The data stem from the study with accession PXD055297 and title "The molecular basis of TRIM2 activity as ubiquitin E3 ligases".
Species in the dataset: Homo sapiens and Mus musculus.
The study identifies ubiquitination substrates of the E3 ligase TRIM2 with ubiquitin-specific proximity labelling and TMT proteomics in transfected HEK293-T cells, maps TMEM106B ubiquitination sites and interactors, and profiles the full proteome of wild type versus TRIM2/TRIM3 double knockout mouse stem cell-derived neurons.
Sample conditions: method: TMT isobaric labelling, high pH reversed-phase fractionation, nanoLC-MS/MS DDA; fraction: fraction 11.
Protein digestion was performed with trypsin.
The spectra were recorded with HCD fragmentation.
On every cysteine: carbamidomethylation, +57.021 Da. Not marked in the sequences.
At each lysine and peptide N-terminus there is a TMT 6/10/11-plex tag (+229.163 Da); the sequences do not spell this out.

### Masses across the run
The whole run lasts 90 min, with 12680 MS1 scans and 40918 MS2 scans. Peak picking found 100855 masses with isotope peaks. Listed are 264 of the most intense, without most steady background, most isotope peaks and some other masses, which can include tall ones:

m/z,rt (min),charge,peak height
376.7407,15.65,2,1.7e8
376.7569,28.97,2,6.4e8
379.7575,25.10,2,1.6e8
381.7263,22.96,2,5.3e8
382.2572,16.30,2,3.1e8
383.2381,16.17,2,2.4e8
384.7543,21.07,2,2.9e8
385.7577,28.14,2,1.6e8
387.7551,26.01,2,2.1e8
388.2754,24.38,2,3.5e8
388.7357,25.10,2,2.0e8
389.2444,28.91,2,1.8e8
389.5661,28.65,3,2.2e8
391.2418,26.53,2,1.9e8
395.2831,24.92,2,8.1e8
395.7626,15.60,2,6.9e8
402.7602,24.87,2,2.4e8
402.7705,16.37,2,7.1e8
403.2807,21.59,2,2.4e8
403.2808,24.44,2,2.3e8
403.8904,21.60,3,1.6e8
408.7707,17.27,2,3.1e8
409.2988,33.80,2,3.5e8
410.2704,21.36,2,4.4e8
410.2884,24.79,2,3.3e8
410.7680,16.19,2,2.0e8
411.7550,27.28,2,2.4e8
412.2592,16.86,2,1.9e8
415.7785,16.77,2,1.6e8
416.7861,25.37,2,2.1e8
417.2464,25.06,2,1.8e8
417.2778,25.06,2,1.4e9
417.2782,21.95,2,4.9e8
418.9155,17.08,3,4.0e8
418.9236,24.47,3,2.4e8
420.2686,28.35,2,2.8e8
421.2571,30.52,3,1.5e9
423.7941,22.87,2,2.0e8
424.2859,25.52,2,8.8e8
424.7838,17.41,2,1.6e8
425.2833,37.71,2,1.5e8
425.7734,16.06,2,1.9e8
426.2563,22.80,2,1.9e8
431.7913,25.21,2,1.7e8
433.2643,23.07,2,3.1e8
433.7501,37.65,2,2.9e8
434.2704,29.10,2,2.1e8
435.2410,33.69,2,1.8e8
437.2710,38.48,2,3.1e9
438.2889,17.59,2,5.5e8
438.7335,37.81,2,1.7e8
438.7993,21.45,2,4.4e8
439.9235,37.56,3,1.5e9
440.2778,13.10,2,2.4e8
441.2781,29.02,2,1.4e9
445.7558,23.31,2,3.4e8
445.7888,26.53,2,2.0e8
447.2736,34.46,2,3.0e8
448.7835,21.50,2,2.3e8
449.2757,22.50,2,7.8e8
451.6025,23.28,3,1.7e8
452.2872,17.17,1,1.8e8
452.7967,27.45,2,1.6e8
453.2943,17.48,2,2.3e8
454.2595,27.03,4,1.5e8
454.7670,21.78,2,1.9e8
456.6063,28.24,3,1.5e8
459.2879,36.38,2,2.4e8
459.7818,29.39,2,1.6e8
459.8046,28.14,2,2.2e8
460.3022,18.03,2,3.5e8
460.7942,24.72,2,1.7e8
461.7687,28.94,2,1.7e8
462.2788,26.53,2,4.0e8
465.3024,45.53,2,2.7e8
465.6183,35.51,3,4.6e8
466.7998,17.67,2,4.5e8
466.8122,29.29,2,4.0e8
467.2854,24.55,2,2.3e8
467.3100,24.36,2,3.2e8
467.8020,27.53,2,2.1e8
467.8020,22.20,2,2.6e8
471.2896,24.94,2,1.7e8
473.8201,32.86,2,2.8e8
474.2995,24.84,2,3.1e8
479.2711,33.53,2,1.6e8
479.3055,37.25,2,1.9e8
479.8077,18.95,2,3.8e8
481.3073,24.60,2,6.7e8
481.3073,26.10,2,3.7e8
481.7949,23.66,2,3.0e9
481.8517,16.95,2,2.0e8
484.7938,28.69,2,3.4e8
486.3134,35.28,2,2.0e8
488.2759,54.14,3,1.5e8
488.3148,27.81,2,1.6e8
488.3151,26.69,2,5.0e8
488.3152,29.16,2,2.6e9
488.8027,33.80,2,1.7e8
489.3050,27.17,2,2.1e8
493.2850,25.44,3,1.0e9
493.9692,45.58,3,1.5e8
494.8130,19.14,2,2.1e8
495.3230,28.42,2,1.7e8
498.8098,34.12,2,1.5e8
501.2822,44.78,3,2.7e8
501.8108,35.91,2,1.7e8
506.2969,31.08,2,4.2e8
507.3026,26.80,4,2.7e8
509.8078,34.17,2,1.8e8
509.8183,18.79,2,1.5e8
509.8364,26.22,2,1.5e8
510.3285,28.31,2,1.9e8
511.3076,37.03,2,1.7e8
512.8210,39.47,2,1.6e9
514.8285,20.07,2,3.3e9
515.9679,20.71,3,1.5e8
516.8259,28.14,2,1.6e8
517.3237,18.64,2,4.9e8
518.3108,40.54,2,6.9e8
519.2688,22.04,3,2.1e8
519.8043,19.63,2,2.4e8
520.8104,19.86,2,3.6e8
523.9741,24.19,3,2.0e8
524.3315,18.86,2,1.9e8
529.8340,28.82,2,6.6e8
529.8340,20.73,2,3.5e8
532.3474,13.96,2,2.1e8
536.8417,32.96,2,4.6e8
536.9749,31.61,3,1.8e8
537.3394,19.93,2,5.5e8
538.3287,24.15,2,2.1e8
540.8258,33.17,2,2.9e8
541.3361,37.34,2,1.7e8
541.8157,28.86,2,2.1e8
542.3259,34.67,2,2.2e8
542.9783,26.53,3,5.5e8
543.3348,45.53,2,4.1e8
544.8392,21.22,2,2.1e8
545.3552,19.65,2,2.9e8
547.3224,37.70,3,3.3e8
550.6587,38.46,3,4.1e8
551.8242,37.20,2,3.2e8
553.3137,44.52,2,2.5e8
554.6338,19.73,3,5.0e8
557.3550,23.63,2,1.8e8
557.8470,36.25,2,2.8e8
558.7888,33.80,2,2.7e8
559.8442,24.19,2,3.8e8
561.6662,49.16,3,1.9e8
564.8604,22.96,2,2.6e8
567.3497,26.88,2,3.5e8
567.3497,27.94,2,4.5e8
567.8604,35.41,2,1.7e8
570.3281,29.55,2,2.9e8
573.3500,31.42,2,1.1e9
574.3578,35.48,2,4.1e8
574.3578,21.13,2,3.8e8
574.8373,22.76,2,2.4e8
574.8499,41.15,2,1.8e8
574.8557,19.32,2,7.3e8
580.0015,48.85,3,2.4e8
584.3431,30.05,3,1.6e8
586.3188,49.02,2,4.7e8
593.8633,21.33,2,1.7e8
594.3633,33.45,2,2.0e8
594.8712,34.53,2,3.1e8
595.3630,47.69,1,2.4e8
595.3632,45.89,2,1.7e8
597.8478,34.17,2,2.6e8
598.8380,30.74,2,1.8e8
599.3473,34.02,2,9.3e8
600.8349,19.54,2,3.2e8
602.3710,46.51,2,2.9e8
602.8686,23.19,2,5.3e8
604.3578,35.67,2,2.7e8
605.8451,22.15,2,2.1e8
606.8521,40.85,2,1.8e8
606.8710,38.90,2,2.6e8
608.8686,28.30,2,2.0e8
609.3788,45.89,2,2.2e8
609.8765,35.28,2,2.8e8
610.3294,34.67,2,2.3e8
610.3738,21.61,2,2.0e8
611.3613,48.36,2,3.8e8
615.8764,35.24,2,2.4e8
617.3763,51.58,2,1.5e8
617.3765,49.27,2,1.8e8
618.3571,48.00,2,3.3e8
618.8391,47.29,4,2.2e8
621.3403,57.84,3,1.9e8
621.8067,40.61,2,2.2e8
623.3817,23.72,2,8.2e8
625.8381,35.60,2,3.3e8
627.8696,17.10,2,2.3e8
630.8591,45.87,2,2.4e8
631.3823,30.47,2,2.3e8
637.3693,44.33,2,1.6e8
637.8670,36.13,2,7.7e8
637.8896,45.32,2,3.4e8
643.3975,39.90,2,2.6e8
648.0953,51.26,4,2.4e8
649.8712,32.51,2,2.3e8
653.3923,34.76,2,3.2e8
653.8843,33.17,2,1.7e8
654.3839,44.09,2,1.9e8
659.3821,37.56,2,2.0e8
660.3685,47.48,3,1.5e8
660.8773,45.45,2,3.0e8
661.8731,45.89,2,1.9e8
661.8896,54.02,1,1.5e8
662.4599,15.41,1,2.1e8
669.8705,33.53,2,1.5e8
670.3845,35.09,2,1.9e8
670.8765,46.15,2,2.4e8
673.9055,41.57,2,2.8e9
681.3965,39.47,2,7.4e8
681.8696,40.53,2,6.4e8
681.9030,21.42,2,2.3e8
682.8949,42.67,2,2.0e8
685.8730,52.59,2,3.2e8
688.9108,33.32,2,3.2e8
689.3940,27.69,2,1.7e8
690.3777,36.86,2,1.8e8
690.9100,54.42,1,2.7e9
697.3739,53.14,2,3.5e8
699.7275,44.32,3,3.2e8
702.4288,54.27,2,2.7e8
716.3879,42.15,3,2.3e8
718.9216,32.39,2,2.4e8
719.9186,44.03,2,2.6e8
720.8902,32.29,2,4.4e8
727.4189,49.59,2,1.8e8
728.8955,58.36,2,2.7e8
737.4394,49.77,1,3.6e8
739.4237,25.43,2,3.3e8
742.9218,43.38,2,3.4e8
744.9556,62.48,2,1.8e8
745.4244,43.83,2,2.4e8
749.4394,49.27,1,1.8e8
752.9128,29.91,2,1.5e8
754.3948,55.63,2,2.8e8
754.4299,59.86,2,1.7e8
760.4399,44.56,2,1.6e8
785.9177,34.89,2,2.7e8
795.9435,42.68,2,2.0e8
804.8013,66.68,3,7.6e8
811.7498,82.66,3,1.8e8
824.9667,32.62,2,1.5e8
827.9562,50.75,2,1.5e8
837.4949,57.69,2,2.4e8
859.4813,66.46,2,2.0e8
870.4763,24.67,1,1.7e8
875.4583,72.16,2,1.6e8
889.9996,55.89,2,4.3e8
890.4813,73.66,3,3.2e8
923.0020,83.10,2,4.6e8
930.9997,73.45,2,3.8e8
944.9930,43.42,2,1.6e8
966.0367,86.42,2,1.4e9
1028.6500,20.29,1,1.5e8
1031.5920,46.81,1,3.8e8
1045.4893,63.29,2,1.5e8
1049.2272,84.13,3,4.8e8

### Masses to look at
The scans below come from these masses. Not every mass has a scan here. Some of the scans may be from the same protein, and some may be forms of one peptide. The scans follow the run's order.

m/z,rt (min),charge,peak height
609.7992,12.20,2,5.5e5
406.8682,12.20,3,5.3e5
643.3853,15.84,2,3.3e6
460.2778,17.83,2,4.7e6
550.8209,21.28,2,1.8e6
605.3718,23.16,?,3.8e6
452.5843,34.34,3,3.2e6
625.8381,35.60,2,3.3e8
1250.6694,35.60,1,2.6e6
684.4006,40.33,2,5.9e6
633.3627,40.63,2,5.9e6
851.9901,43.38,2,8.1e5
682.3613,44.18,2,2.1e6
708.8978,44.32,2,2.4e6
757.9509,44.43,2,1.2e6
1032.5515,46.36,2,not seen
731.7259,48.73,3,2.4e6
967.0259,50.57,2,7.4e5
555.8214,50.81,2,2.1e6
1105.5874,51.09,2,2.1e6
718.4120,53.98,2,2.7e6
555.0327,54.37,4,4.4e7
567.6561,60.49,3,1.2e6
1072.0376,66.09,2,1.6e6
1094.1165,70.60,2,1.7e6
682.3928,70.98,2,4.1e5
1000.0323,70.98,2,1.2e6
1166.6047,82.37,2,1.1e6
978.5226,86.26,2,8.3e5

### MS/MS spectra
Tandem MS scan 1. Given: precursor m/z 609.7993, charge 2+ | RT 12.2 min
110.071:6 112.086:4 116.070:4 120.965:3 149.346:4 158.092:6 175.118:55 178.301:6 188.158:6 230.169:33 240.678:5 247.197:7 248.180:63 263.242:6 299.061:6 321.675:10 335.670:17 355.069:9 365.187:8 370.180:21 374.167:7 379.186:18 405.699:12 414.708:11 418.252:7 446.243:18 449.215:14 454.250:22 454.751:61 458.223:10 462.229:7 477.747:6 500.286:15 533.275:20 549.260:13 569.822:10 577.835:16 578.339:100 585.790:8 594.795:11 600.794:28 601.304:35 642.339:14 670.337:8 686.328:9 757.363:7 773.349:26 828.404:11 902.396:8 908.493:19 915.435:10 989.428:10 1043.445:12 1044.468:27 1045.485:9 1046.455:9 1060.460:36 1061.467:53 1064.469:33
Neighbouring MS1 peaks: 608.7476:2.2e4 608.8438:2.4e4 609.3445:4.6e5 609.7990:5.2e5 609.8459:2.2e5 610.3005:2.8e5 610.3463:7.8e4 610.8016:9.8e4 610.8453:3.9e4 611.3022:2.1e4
Annotated peaks: {"175.118": "y1 +R", "462.229": "y4 +ASE", "549.260": "y5 +S", "686.328": "y6 +H", "773.349": "y7 +S", "902.396": "y8 +E", "446.243": "b2 +SE", "533.275": "b3 +S", "670.337": "b4 +H", "335.670": "b4(2+)", "757.363": "b5 +S", "379.186": "b5(2+)", "828.404": "b6 +A", "414.708": "b6(2+)", "915.435": "b7 +S", "458.223": "b7(2+)", "1044.468": "b8 +E", "158.092": "y1-NH3", "374.167": "y3-NH3", "370.180": "b5-H2O(2+)", "405.699": "b6-H2O(2+)", "449.215": "b7-H2O(2+)", "418.252": "a2", "642.339": "a4", "600.794": "precursor-H2O(2+)", "110.071": "H immonium", "112.086": "R-NH3 immonium", "230.169": "tag ion"}
Proposed sequence: SESHSASER (prob. 99%)

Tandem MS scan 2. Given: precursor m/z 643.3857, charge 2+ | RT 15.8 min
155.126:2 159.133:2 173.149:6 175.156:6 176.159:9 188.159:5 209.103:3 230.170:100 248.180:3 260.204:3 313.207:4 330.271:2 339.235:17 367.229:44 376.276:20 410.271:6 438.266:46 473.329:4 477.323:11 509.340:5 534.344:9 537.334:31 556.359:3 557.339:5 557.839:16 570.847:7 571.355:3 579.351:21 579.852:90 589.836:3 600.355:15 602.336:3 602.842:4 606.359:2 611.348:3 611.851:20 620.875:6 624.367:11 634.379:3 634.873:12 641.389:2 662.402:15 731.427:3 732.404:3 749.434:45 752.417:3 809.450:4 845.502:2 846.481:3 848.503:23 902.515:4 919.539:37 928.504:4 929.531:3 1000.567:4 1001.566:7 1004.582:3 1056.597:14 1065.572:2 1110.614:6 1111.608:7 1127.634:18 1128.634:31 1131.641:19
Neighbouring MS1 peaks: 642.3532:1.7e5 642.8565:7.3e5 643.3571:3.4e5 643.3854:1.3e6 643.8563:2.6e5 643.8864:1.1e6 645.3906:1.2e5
Annotated peaks: {"376.276": "y1 +K", "477.323": "y2 +T", "534.344": "y3 +G", "919.539": "y7", "367.229": "b1 +H", "752.417": "b5", "809.450": "b6 +G", "902.515": "y7-NH3", "339.235": "a1", "634.379": "precursor-H2O(2+)", "634.873": "precursor-NH3(2+)", "230.170": "tag ion"}
Proposed sequence: HTGQVGTK (prob. 55%) / HTGVQGTK (prob. 30%)
The peaks leave doubt about the order of one residue pair.

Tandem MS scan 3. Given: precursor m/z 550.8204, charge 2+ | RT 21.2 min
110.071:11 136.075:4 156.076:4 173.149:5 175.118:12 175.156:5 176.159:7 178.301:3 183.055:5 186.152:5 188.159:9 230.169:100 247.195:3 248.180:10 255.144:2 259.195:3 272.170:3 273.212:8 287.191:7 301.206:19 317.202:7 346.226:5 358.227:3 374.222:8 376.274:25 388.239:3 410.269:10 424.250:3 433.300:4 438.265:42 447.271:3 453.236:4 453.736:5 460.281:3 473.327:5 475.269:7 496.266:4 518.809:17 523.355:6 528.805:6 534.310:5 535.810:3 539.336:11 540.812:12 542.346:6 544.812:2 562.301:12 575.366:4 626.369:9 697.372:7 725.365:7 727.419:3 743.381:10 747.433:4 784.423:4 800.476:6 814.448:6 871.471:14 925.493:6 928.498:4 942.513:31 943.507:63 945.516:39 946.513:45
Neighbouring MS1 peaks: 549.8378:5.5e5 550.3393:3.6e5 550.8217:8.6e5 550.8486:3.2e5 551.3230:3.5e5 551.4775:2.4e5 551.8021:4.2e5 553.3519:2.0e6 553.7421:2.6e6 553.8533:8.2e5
Annotated peaks: nothing assigned
Proposed sequence: unknown

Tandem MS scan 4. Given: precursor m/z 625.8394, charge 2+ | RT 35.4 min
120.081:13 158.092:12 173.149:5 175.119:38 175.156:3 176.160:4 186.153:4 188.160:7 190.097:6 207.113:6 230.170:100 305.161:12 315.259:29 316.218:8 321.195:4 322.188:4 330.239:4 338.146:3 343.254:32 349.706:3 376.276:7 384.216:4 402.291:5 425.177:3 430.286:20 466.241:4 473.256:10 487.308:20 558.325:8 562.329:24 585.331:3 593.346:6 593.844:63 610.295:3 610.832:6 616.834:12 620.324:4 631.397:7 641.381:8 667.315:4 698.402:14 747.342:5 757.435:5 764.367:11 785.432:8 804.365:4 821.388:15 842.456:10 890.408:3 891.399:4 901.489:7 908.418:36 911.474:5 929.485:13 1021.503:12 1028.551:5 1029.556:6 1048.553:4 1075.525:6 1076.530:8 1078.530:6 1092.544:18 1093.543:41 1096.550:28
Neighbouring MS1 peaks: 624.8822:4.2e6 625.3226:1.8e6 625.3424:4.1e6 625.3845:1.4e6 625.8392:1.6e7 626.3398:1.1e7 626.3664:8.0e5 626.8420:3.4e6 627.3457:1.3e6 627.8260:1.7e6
Annotated peaks: {"175.119": "y1 +R", "322.188": "y2 +F", "466.241": "y4 +GS", "610.295": "y6 +GS", "667.315": "y7 +G", "764.367": "y8 +P", "821.388": "y9 +G", "908.418": "y10 +S", "343.254": "b1 +L", "430.286": "b2 +S", "487.308": "b3 +G", "641.381": "b5 +PG", "698.402": "b6 +G", "785.432": "b7 +S", "842.456": "b8 +G", "929.485": "b9 +S", "158.092": "y1-NH3", "305.161": "y2-NH3", "747.342": "y8-NH3", "804.365": "y9-NH3", "890.408": "y10-H2O", "891.399": "y10-NH3", "911.474": "b9-H2O", "315.259": "a1", "402.291": "a2", "757.435": "a7", "901.489": "a9", "616.834": "precursor-H2O(2+)", "120.081": "F immonium", "230.170": "tag ion"}
Proposed sequence: LSGPGGSGSFR (prob. 99%)

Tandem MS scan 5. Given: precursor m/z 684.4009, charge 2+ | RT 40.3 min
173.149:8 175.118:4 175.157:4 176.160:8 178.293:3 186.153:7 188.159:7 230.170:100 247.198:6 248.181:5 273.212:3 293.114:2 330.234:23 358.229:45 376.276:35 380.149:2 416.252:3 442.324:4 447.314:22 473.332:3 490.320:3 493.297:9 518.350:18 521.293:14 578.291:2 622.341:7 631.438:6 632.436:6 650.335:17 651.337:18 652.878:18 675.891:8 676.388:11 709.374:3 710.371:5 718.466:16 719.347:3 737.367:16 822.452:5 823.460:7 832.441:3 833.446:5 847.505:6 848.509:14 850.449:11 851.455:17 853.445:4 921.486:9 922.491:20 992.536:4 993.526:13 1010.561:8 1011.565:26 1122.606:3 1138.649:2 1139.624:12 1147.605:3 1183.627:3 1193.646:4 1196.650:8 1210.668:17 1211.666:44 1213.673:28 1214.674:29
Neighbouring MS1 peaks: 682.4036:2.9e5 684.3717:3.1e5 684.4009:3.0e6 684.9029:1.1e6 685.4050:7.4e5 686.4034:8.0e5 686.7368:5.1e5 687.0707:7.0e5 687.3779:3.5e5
Annotated peaks: {"376.276": "y1 +K", "447.314": "y2 +A", "518.350": "y3 +A", "631.438": "y4 +L", "718.466": "y5 +S", "847.505": "y6 +E", "1010.561": "y7 +Y", "358.229": "b1 +Q", "521.293": "b2 +Y", "650.335": "b3 +E", "737.367": "b4 +S", "850.449": "b5 +L", "921.486": "b6 +A", "992.536": "b7 +A", "832.441": "b5-H2O", "330.234": "a1", "493.297": "a2", "622.341": "a3", "709.374": "a4", "822.452": "a5", "675.891": "precursor-NH3(2+)", "230.170": "tag ion", "676.388": "precursor-NH3(2+) 13C"}
Proposed sequence: QYESLAAK (prob. 65%) / QYESIAAK (prob. 35%)
Mass alone cannot separate the I and L versions.

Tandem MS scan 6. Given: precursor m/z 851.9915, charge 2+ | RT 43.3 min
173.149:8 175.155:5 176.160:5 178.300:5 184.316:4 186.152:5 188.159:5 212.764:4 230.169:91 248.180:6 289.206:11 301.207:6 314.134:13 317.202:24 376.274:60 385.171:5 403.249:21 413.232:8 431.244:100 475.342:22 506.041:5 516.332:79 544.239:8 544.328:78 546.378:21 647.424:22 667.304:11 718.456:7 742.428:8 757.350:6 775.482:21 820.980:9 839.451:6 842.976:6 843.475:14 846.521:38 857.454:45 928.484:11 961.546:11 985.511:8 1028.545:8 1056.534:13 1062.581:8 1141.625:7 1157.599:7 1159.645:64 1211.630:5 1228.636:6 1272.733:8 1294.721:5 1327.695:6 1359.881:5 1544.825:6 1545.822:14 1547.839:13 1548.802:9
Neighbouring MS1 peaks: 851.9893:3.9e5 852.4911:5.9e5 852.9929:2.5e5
Annotated peaks: {"376.274": "y1 +K", "475.342": "y2 +V", "546.378": "y3 +A", "647.424": "y4 +T", "718.456": "y5 +A", "775.482": "y6 +G", "846.521": "y7 +A", "961.546": "y8 +D", "1062.581": "y9 +T", "1159.645": "y10 +P", "1272.733": "y11 +L", "317.202": "b1 +S", "431.244": "b2 +N", "544.328": "b3 +L", "742.428": "b5 +PT", "857.454": "b6 +D", "928.484": "b7 +A", "985.511": "b8 +G", "1056.534": "b9 +A", "1157.599": "b10 +T", "1228.636": "b11 +A", "1327.695": "b12 +V", "1141.625": "y10-H2O", "413.232": "b2-H2O", "839.451": "b6-H2O", "289.206": "a1", "403.249": "a2", "516.332": "a3", "842.976": "precursor-H2O(2+)", "843.475": "precursor-NH3(2+)", "314.134": "internal-PTD", "385.171": "internal-PTDA", "230.169": "tag ion"}
Proposed sequence: SNLPTDAGATAVK (prob. 99%)

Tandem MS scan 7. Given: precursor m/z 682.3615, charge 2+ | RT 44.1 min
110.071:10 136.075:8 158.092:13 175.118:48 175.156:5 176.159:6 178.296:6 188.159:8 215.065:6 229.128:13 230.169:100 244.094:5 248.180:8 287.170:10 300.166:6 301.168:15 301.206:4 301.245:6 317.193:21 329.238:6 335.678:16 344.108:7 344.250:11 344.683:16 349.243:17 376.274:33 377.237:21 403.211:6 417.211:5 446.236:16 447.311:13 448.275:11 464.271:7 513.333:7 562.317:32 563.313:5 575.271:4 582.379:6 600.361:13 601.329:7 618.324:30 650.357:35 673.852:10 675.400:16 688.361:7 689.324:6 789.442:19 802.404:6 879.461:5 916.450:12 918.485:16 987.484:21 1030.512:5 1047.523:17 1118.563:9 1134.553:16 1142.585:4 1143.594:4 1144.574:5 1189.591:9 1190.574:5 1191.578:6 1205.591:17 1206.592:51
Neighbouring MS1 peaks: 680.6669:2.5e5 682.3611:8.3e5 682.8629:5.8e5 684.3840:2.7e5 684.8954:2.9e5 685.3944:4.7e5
Annotated peaks: {"175.118": "y1 +R", "317.193": "y3 +AA", "446.236": "y4 +Q(+0.98)", "575.271": "y5 +E", "689.324": "y6 +N", "802.404": "y7 +L", "916.450": "y8 +N", "987.484": "y9 +A", "377.237": "b1 +F", "448.275": "b2 +A", "562.317": "b3 +N", "675.400": "b4 +L", "789.442": "b5 +N", "918.485": "b6 +E", "1047.523": "b7 +Q(+0.98)", "1118.563": "b8 +A", "1189.591": "b9 +A", "158.092": "y1-NH3", "229.128": "y2-NH3", "300.166": "y3-NH3", "349.243": "a1", "673.852": "precursor-NH3(2+)", "230.169": "tag ion"}
Proposed sequence: FANLNEQ(+0.98)AAR (prob. 99%)

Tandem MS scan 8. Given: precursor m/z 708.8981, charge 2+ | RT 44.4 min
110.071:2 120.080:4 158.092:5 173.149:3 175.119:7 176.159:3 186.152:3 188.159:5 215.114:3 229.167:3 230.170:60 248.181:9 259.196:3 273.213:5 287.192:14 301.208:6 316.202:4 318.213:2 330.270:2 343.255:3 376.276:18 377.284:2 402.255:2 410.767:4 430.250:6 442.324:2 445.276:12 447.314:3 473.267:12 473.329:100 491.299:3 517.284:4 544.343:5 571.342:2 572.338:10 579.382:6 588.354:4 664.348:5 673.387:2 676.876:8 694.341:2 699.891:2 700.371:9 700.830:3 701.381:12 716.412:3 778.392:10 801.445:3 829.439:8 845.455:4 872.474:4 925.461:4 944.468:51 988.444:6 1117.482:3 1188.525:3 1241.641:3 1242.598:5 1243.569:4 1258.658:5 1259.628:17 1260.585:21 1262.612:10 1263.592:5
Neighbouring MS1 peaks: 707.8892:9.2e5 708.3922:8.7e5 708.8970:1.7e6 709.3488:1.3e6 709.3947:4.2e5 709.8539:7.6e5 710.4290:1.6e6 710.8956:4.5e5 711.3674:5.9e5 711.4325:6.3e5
Annotated peaks: {"376.276": "y1 +K", "473.329": "y2 +P", "588.354": "y3 +D", "716.412": "y4 +Q", "845.455": "y5 +E", "287.192": "b1 +G", "473.267": "b2 +W", "572.338": "b3 +V", "701.381": "b4 +E", "829.439": "b5 +Q", "944.468": "b6 +D", "259.196": "a1", "445.276": "a2", "544.343": "a3", "673.387": "a4", "801.445": "a5", "699.891": "precursor-H2O(2+)", "230.170": "tag ion"}
Proposed sequence: GWVEQDPK (prob. 99%)

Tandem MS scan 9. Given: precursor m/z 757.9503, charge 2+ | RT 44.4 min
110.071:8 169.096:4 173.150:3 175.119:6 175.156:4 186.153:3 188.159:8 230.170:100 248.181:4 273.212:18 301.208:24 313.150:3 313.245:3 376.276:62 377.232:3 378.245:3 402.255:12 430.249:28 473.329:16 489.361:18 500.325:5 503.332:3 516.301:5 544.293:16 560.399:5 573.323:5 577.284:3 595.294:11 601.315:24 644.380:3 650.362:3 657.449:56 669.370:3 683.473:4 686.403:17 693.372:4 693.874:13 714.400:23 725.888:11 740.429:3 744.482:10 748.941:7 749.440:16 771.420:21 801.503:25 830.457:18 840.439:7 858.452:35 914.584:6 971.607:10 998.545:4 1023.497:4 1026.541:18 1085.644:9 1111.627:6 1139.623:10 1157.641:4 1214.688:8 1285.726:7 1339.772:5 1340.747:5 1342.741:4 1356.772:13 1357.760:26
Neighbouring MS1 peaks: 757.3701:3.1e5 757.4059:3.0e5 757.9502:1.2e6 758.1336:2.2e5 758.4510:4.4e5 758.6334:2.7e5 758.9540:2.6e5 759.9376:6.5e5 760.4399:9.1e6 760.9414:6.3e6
Annotated peaks: {"376.276": "y1 +K", "489.361": "y2 +I", "560.399": "y3 +A", "657.449": "y4 +P", "744.482": "y5 +S", "801.503": "y6 +G", "914.584": "y7 +L", "971.607": "y8 +G", "1085.644": "y9 +N", "1214.688": "y10 +E", "301.208": "b1 +A", "430.249": "b2 +E", "544.293": "b3 +N", "601.315": "b4 +G", "714.400": "b5 +L", "771.420": "b6 +G", "858.452": "b7 +S", "1026.541": "b9 +PA", "1139.623": "b10 +I", "840.439": "b7-H2O", "273.212": "a1", "402.255": "a2", "516.301": "a3", "573.323": "a4", "686.403": "a5", "830.457": "a7", "998.545": "a9", "1111.627": "a10", "748.941": "precursor-H2O(2+)", "749.440": "precursor-NH3(2+)", "169.096": "internal-PA", "313.150": "internal-GSPA", "230.170": "tag ion"}
Proposed sequence: AENGLGSPAIK (prob. 99%)

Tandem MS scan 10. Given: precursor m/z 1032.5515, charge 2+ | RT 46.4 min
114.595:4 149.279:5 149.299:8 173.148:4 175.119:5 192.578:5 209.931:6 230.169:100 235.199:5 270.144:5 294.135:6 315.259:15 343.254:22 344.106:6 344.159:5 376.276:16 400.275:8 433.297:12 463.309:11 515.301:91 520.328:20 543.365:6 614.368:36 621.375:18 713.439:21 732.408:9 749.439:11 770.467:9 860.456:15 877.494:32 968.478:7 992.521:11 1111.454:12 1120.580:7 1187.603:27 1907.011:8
Annotated peaks: {"376.276": "y1 +K", "433.297": "y2 +G", "520.328": "y3 +S", "621.375": "y4 +T", "749.439": "y5 +Q", "877.494": "y6 +Q", "992.521": "y7 +N(+0.98)", "1120.580": "y9 +GA", "343.254": "b1 +I", "400.275": "b2 +G", "515.301": "b3 +D", "614.368": "b4 +V", "713.439": "b5 +V", "770.467": "b6 +G", "1187.603": "b11", "732.408": "y5-NH3", "315.259": "a1", "230.169": "tag ion"}
Proposed sequence: IGDVVGSSGAN(+0.98)QQTSGK (prob. 99%)

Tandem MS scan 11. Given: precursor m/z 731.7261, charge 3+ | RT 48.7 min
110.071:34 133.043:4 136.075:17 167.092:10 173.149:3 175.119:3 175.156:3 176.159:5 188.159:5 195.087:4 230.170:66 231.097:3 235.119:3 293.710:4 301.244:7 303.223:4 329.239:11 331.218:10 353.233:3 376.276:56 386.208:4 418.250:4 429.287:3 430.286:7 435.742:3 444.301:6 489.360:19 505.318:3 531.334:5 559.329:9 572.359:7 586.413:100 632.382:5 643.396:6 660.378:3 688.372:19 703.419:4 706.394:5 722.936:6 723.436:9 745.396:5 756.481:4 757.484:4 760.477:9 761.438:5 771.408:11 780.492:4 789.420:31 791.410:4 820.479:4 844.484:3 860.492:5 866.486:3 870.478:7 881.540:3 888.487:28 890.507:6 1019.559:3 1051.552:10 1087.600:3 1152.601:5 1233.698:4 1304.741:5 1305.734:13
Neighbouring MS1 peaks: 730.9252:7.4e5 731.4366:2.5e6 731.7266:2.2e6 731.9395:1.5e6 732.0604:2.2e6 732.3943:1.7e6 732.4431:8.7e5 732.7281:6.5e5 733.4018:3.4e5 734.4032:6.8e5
Annotated peaks: {"376.276": "y1 +K", "489.360": "y2 +L", "586.413": "y3 +P", "293.710": "y3(2+)", "780.492": "y5 +GH", "881.540": "y6 +T", "329.239": "b1 +V", "430.286": "b2 +T", "559.329": "b3 +E", "688.372": "b4 +E", "789.420": "b5 +T", "888.487": "b6 +V", "1051.552": "b7 +Y", "1152.601": "b8 +T", "771.408": "b5-H2O", "870.478": "b6-H2O", "301.244": "a1", "531.334": "a3", "660.378": "a4", "860.492": "a6", "167.092": "internal-GH-CO", "195.087": "internal-GH", "231.097": "internal-TE", "235.119": "internal-HP", "110.071": "H immonium", "133.043": "C(cam) immonium", "136.075": "Y immonium", "230.170": "tag ion"}
Proposed sequence: VTEETVYTCTGHPLK (prob. 99%)

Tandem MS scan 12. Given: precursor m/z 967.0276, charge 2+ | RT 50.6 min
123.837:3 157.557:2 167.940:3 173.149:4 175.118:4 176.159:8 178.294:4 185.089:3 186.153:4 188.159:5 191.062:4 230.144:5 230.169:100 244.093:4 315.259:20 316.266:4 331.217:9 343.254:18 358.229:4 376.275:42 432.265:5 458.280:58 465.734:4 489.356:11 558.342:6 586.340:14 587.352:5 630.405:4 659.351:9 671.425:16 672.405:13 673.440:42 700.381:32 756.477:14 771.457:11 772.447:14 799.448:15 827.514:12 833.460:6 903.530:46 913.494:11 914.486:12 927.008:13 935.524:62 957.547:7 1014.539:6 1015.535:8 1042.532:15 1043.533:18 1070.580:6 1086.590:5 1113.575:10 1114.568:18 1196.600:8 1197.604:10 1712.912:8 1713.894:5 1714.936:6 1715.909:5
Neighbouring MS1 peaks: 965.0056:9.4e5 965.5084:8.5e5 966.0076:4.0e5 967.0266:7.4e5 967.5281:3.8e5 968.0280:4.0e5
Annotated peaks: {"376.275": "y1 +K", "489.356": "y2 +L", "673.440": "y4 +PS", "343.254": "b1 +L", "458.280": "b2 +D", "586.340": "b3 +Q", "700.381": "b4 +N", "799.448": "b5 +V", "913.494": "b6 +N", "1042.532": "b7 +E", "1113.575": "b8 +A", "756.477": "y5-CH4SO", "827.514": "y6-CH4SO", "315.259": "a1", "558.342": "a3", "771.457": "a5", "1014.539": "a7", "230.169": "tag ion", "1043.533": "b7 13C"}
Proposed sequence: LDQNVNEAM(+15.99)PSLK (prob. 99%)

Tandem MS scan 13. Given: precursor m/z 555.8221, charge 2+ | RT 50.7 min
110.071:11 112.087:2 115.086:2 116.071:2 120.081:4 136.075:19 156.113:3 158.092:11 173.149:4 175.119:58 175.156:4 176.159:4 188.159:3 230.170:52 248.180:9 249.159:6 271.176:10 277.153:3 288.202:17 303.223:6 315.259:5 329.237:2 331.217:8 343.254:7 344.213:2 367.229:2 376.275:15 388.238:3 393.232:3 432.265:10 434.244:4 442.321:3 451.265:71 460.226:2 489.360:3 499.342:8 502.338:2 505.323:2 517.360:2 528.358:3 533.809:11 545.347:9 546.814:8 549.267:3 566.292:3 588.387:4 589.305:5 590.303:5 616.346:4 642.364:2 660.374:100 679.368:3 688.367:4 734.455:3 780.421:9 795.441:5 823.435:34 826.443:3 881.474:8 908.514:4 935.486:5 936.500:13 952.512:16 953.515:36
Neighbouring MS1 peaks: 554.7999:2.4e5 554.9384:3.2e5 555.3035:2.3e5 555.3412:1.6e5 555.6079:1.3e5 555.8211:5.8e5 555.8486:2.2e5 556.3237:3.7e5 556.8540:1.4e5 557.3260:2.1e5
Annotated peaks: {"175.119": "y1 +R", "288.202": "y2 +L", "451.265": "y3 +Y", "566.292": "y4 +D", "780.421": "y6 +TL", "331.217": "b1 +T", "432.265": "b2 +T", "545.347": "b3 +L", "660.374": "b4 +D", "823.435": "b5 +Y", "158.092": "y1-NH3", "271.176": "y2-NH3", "549.267": "y4-NH3", "642.364": "b4-H2O", "303.223": "a1", "795.441": "a5", "546.814": "precursor-H2O(2+)", "249.159": "internal-YL-CO", "277.153": "internal-YL", "112.087": "R-NH3 immonium", "136.075": "Y immonium", "230.170": "tag ion"}
Proposed sequence: TTLDYLR (prob. 99%)

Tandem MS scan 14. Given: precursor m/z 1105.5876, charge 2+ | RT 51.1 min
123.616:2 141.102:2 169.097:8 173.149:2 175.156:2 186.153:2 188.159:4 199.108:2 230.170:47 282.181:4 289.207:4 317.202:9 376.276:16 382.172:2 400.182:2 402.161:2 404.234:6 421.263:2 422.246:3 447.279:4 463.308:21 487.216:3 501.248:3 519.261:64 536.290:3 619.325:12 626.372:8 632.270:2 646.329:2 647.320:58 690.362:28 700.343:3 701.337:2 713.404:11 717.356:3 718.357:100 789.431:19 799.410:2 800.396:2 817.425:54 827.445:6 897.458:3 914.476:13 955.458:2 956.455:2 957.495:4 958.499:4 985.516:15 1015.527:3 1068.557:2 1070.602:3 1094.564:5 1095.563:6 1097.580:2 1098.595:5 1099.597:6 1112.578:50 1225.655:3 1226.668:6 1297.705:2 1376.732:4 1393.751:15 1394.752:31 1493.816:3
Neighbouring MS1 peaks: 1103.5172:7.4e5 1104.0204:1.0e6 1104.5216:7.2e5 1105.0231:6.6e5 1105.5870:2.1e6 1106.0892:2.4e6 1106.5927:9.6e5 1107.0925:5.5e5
Annotated peaks: {"376.276": "y1 +K", "463.308": "y2 +S", "626.372": "y3 +Y", "713.404": "y4 +S", "827.445": "y5 +N", "1015.527": "y7 +TS", "1112.578": "y8 +P", "1225.655": "y9 +I", "1393.751": "y11 +PA", "317.202": "b1 +S", "404.234": "b2 +S", "519.261": "b3 +D", "647.320": "b4 +Q", "718.357": "b5 +A", "817.425": "b6 +V", "914.476": "b7 +P", "985.516": "b8 +A", "1098.595": "b9 +I", "1094.564": "y8-H2O", "1376.732": "y11-NH3", "501.248": "b3-H2O", "700.343": "b5-H2O", "701.337": "b5-NH3", "799.410": "b6-H2O", "800.396": "b6-NH3", "897.458": "b7-NH3", "289.207": "a1", "619.325": "a4", "690.362": "a5", "789.431": "a6", "1070.602": "a9", "141.102": "internal-PA-CO", "169.097": "internal-PA", "199.108": "internal-PT", "282.181": "internal-PAI", "400.182": "internal-PTSN", "402.161": "internal-SDQA", "487.216": "internal-PTSNS", "230.170": "tag ion", "1099.597": "b9 13C"}
Proposed sequence: SSDQAVPAIPTSNSYSK (prob. 99%)

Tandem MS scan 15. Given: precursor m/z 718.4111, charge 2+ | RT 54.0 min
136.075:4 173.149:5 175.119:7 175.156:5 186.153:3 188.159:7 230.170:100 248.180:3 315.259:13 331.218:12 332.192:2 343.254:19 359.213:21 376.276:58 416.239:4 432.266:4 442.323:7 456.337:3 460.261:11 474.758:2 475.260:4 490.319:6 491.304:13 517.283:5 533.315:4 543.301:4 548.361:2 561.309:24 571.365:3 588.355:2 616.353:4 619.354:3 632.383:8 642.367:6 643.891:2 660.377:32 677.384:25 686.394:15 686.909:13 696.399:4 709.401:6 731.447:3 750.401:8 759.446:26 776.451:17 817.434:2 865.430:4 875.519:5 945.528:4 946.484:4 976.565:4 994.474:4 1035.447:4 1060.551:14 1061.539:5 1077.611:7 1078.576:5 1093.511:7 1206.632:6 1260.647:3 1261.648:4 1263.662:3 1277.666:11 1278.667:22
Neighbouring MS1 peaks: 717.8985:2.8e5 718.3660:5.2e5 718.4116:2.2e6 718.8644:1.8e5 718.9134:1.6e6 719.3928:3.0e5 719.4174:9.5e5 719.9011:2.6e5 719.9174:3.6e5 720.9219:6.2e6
Annotated peaks: {"376.276": "y1 +K", "491.304": "y2 +D", "677.384": "y3 +W", "776.451": "y4 +V", "875.519": "y5 +V", "976.565": "y6 +T", "1077.611": "y7 +T", "359.213": "b1 +E", "460.261": "b2 +T", "561.309": "b3 +T", "660.377": "b4 +V", "759.446": "b5 +V", "945.528": "b6 +W", "1060.551": "b7 +D", "543.301": "b3-H2O", "642.367": "b4-H2O", "331.218": "a1", "432.266": "a2", "533.315": "a3", "632.383": "a4", "731.447": "a5", "230.170": "tag ion"}
Proposed sequence: ETTVVWDK (prob. 99%)

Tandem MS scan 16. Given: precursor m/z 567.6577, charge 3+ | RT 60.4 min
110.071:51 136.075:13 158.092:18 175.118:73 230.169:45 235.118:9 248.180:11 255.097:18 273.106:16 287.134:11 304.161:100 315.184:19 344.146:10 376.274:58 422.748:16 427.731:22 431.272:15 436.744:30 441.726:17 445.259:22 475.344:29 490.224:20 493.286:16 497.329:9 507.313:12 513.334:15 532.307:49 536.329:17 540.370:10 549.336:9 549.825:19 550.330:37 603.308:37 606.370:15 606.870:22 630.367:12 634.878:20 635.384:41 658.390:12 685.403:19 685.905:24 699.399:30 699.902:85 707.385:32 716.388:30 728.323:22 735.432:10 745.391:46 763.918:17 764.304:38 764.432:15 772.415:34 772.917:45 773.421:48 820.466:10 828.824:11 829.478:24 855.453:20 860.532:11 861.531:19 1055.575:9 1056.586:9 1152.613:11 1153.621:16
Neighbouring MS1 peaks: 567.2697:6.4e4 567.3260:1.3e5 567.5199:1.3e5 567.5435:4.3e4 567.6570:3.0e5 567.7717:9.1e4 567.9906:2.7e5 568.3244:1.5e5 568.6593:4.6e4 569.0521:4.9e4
Annotated peaks: {"175.118": "y1 +R", "304.161": "y2 +E", "490.224": "y4 +GE", "603.308": "y5 +L", "716.388": "y6 +L", "829.478": "y7 +L", "1055.575": "y9 +PE", "1152.613": "y10 +P", "549.336": "b2 +YR", "436.744": "b5(2+) +PPE", "493.286": "b6(2+) +L", "549.825": "b7(2+) +L", "606.370": "b8(2+) +L", "634.878": "b9(2+) +G", "699.399": "b10(2+) +E", "763.918": "b11(2+) +E", "158.092": "y1-NH3", "287.134": "y2-NH3", "532.307": "b2-NH3", "315.184": "b3-NH3(2+)", "855.453": "b5-NH3", "136.075": "Y immonium", "230.169": "tag ion", "606.870": "b8(2+) 13C", "1056.586": "y9 13C", "1153.621": "y10 13C"}
Proposed sequence: YRPPELLLGEER (prob. 99%)

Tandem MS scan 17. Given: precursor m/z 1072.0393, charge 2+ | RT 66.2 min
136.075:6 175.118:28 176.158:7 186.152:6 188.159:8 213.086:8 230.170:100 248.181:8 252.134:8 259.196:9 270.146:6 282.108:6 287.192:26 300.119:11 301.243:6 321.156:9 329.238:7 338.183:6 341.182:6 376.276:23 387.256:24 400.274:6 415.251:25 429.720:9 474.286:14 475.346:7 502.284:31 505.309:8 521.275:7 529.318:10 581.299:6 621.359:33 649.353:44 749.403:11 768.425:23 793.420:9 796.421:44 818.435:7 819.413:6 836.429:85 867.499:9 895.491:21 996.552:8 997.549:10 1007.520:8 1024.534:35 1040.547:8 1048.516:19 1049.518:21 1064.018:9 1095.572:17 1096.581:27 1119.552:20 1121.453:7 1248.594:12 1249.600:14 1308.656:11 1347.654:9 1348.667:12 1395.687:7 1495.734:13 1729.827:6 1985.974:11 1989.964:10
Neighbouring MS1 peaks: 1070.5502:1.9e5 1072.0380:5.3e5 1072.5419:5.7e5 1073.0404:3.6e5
Annotated peaks: {"175.118": "y1 +R", "338.183": "y2 +Y", "581.299": "y5 +TAA", "749.403": "y7 +PA", "836.429": "y8 +S", "1048.516": "y10 +PD", "1119.552": "y11 +A", "1248.594": "y12 +E", "1347.654": "y13 +V", "287.192": "b1 +G", "415.251": "b2 +Q", "502.284": "b3 +S", "649.353": "b4 +F", "796.421": "b5 +F", "895.491": "b6 +V", "1024.534": "b7 +E", "1095.572": "b8 +A", "321.156": "y2-NH3", "819.413": "y8-NH3", "1007.520": "b7-NH3", "259.196": "a1", "387.256": "a2", "474.286": "a3", "621.359": "a4", "768.425": "a5", "867.499": "a6", "213.086": "internal-PD", "252.134": "internal-PAT-H2O", "270.146": "internal-PAT", "282.108": "internal-PDS-H2O", "300.119": "internal-PDS", "341.182": "internal-PATA", "136.075": "Y immonium", "230.170": "tag ion", "1049.518": "y10 13C", "1249.600": "y12 13C", "1348.667": "y13 13C"}
Proposed sequence: GQSFFVEAPDSPATAAYR (prob. 99%)

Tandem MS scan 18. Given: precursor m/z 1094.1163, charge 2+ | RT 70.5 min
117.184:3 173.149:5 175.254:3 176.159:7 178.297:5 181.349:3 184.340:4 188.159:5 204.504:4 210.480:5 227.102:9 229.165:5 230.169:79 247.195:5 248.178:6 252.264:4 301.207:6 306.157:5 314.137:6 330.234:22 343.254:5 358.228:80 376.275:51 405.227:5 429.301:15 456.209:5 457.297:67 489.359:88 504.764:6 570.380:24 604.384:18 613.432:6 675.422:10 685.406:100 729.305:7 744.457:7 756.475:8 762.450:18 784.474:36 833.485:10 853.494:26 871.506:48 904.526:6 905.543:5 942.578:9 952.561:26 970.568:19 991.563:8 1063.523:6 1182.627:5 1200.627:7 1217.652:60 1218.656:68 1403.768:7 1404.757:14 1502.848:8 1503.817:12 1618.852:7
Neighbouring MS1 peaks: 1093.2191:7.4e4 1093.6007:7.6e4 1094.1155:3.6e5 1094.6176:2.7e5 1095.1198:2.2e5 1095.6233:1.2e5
Annotated peaks: {"376.275": "y1 +K", "489.359": "y2 +L", "604.384": "y3 +D", "675.422": "y4 +A", "762.450": "y5 +S", "833.485": "y6 +A", "904.526": "y7 +A", "991.563": "y8 +S", "1217.652": "y10 +PE", "358.228": "b1 +Q", "457.297": "b2 +V", "570.380": "b3 +I", "685.406": "b4 +D", "784.474": "b5 +V", "871.506": "b6 +S", "970.568": "b7 +V", "1200.627": "y10-NH3", "853.494": "b6-H2O", "952.561": "b7-H2O", "330.234": "a1", "429.301": "a2", "756.475": "a5", "942.578": "a7", "227.102": "internal-PE", "456.209": "internal-PESAA", "230.169": "tag ion", "1218.656": "y10 13C"}
Proposed sequence: QVIDVSVPESAASADLK (prob. 99%)

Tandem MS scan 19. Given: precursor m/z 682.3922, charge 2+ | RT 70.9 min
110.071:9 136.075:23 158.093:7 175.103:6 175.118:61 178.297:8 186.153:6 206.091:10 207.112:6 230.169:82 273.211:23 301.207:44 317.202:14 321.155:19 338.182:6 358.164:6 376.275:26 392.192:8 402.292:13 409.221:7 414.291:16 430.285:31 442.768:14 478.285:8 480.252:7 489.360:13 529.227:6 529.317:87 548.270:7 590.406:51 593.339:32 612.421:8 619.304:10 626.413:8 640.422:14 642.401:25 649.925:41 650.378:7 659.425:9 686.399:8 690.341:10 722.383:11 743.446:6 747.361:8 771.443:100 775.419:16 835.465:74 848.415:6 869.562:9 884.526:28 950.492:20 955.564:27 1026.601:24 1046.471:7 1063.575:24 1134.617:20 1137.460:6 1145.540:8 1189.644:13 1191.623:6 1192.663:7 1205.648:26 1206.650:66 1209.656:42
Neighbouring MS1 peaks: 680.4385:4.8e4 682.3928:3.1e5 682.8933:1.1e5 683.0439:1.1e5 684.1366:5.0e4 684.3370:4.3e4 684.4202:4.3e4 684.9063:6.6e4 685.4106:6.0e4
Annotated peaks: {"175.118": "y1 +R", "338.182": "y2 +Y", "409.221": "y3 +A", "480.252": "y4 +A", "593.339": "y5 +I", "722.383": "y6 +E", "835.465": "y7 +I", "950.492": "y8 +D", "1063.575": "y9 +L", "301.207": "b1 +A", "414.291": "b2 +L", "529.317": "b3 +D", "642.401": "b4 +I", "771.443": "b5 +E", "884.526": "b6 +I", "955.564": "b7 +A", "1026.601": "b8 +A", "158.093": "y1-NH3", "321.155": "y2-NH3", "392.192": "y3-NH3", "273.211": "a1", "743.446": "a5", "136.075": "Y immonium", "230.169": "tag ion"}
Proposed sequence: ALDIEIAAYR (prob. 99%)

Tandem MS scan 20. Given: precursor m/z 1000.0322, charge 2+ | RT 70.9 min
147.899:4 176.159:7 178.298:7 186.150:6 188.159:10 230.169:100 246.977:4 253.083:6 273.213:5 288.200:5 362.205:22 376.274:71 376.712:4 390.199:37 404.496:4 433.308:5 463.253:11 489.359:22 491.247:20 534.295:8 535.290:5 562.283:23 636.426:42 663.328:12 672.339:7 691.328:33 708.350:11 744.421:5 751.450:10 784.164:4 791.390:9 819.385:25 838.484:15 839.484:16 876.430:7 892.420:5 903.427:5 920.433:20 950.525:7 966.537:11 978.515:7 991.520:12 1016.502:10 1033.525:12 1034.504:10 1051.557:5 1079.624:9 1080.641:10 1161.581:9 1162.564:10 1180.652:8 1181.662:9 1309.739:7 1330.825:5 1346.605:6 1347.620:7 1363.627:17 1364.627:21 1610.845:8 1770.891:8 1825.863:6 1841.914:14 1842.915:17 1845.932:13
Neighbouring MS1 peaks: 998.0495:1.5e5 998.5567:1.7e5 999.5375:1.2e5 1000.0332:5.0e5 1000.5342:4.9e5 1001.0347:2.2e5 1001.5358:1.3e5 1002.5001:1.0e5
Annotated peaks: {"376.274": "y1 +K", "489.359": "y2 +L", "636.426": "y3 +F", "751.450": "y4 +D", "838.484": "y5 +S", "966.537": "y6 +Q", "1079.624": "y7 +L", "390.199": "b1 +C", "491.247": "b2 +T", "562.283": "b3 +A", "691.328": "b4 +E", "819.385": "b5 +Q", "920.433": "b6 +T", "1033.525": "b7 +L", "1161.581": "b8 +Q", "1363.627": "b10 +SD", "1346.605": "b10-NH3", "362.205": "a1", "463.253": "a2", "534.295": "a3", "663.328": "a4", "791.390": "a5", "991.520": "precursor-NH3(2+)", "230.169": "tag ion", "1347.620": "b10-NH3 13C", "1364.627": "b10 13C"}
Proposed sequence: CTAEQTLQSDFLK (prob. 99%)

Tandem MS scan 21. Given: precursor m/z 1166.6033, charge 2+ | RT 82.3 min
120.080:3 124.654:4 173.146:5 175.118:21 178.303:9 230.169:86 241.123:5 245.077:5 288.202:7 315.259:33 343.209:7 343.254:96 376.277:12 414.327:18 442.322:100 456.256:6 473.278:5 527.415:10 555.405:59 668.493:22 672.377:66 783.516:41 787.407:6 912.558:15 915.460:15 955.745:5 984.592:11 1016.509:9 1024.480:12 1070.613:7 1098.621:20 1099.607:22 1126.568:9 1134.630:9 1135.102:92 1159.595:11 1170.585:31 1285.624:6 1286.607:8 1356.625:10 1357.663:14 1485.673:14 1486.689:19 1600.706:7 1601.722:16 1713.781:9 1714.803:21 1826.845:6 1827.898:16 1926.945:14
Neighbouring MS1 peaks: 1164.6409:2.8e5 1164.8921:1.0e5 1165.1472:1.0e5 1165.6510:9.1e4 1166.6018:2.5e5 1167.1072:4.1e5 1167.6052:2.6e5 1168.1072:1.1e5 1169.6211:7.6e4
Annotated peaks: {"175.118": "y1 +R", "288.202": "y2 +L", "473.278": "y4 +NA", "672.377": "y6 +AQ", "787.407": "y7 +D", "915.460": "y8 +Q", "1016.509": "y9 +T", "343.254": "b1 +L", "442.322": "b2 +V", "555.405": "b3 +I", "668.493": "b4 +L", "783.516": "b5 +D", "912.558": "b6 +E", "1098.621": "b8 +AD", "456.256": "y4-NH3", "1170.585": "y11-CH4SO", "1600.706": "y15-CH4SO", "315.259": "a1", "414.327": "a2", "527.415": "a3", "245.077": "internal-DE", "230.169": "tag ion"}
Proposed sequence: LVILDEADAM(+15.99)TQDAQNALR (prob. 99%)

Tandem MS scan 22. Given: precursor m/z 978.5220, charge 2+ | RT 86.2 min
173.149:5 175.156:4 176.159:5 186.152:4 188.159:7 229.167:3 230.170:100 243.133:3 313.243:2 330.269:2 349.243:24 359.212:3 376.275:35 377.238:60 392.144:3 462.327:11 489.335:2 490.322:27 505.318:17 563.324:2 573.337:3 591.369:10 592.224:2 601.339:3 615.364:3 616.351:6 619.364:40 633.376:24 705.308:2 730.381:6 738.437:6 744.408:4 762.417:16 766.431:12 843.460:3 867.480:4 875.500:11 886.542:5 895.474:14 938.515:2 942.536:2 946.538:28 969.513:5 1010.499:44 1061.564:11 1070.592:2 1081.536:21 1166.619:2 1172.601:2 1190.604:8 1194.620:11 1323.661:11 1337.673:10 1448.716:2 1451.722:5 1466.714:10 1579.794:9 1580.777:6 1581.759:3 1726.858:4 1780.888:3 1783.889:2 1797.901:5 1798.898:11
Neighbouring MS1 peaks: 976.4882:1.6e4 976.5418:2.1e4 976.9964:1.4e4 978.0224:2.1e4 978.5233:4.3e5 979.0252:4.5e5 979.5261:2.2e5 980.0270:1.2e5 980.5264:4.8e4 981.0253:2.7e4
Annotated peaks: {"376.275": "y1 +K", "505.318": "y2 +E", "633.376": "y3 +Q", "762.417": "y4 +E", "875.500": "y5 +L", "946.538": "y6 +A", "1061.564": "y7 +D", "1190.604": "y8 +E", "1337.673": "y9 +F", "1466.714": "y10 +E", "1579.794": "y11 +I", "377.238": "b1 +F", "490.322": "b2 +I", "619.364": "b3 +E", "766.431": "b4 +F", "895.474": "b5 +E", "1010.499": "b6 +D", "1081.536": "b7 +A", "1194.620": "b8 +L", "1323.661": "b9 +E", "1451.722": "b10 +Q", "615.364": "y3-H2O", "616.351": "y3-NH3", "744.408": "y4-H2O", "1172.601": "y8-H2O", "1448.716": "y10-H2O", "349.243": "a1", "462.327": "a2", "591.369": "a3", "738.437": "a4", "867.480": "a5", "1166.619": "a8", "969.513": "precursor-H2O(2+)", "243.133": "internal-IE", "392.144": "internal-FED", "230.170": "tag ion"}
Proposed sequence: FIEFEDALEQEK (prob. 99%)

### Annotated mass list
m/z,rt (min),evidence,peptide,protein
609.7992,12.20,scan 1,SESHSASER,Prpf40a
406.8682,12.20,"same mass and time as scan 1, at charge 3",SESHSASER,Prpf40a
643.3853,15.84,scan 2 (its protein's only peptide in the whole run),HTGQVGTK (uncertain),"Eif2ak3, if the peptide is right (rests on one peptide)"
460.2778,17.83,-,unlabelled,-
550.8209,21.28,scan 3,unlabelled,-
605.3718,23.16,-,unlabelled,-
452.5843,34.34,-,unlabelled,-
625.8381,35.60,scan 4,LSGPGGSGSFR,Ina
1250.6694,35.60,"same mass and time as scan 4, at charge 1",LSGPGGSGSFR,Ina
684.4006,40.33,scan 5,QYESLAAK (I or L uncertain),Ina (or a close relative)
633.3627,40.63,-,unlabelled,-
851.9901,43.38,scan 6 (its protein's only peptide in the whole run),SNLPTDAGATAVK,Prex1 (rests on one peptide)
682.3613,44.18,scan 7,FANLNEQ(+0.98)AAR,Ina
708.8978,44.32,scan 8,GWVEQDPK,Gk (or a close relative)
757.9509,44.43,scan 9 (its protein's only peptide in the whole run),AENGLGSPAIK,Mdga2 (rests on one peptide)
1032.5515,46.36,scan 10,IGDVVGSSGAN(+0.98)QQTSGK,Plaa
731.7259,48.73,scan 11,VTEETVYTCTGHPLK,Rfc5
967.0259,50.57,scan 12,LDQNVNEAM(+15.99)PSLK,Kct2 (or a close relative)
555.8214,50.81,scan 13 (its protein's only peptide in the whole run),TTLDYLR,Dcun1d4 (rests on one peptide)
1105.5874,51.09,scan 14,SSDQAVPAIPTSNSYSK,Mark2
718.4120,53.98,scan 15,ETTVVWDK,Gk (or a close relative)
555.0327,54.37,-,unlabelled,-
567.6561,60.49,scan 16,YRPPELLLGEER,Cdk12 (or a close relative)
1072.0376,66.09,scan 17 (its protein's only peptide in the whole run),GQSFFVEAPDSPATAAYR,Nubp1 (rests on one peptide)
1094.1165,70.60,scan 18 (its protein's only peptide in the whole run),QVIDVSVPESAASADLK,Tcaf1 (rests on one peptide)
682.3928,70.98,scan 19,ALDIEIAAYR,Ina (or a close relative)
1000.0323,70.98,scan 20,CTAEQTLQSDFLK,Cdk12
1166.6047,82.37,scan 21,LVILDEADAM(+15.99)TQDAQNALR,Rfc5
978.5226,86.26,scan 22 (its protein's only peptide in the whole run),FIEFEDALEQEK,Mapk8ip3 (rests on one peptide)

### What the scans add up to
- Scans 4, 5, 7 and 19: 4 peptides of Alpha-internexin (Ina, P46660). These scans cover residues 29-39, 271-278, 291-300 and 388-397 of its 501 residues. 2 of the peptides could also come from a close relative.
- Scans 8 and 15: 2 peptides of Glycerol kinase (Gk, Q64516). These scans cover residues 51-58 and 95-102 of its 559 residues. Each could also come from a close relative.
- Scans 11 and 21: 2 peptides of Replication factor C subunit 5 (Rfc5, Q9D0F6). These scans cover residues 120-138 and 229-243 of its 339 residues.
- Scans 16 and 20: 2 peptides of Cyclin-dependent kinase 12 (Cdk12, Q14AX6). These scans cover residues 897-908 and 1005-1017 of its 1484 residues. 1 of the peptides could also come from a close relative.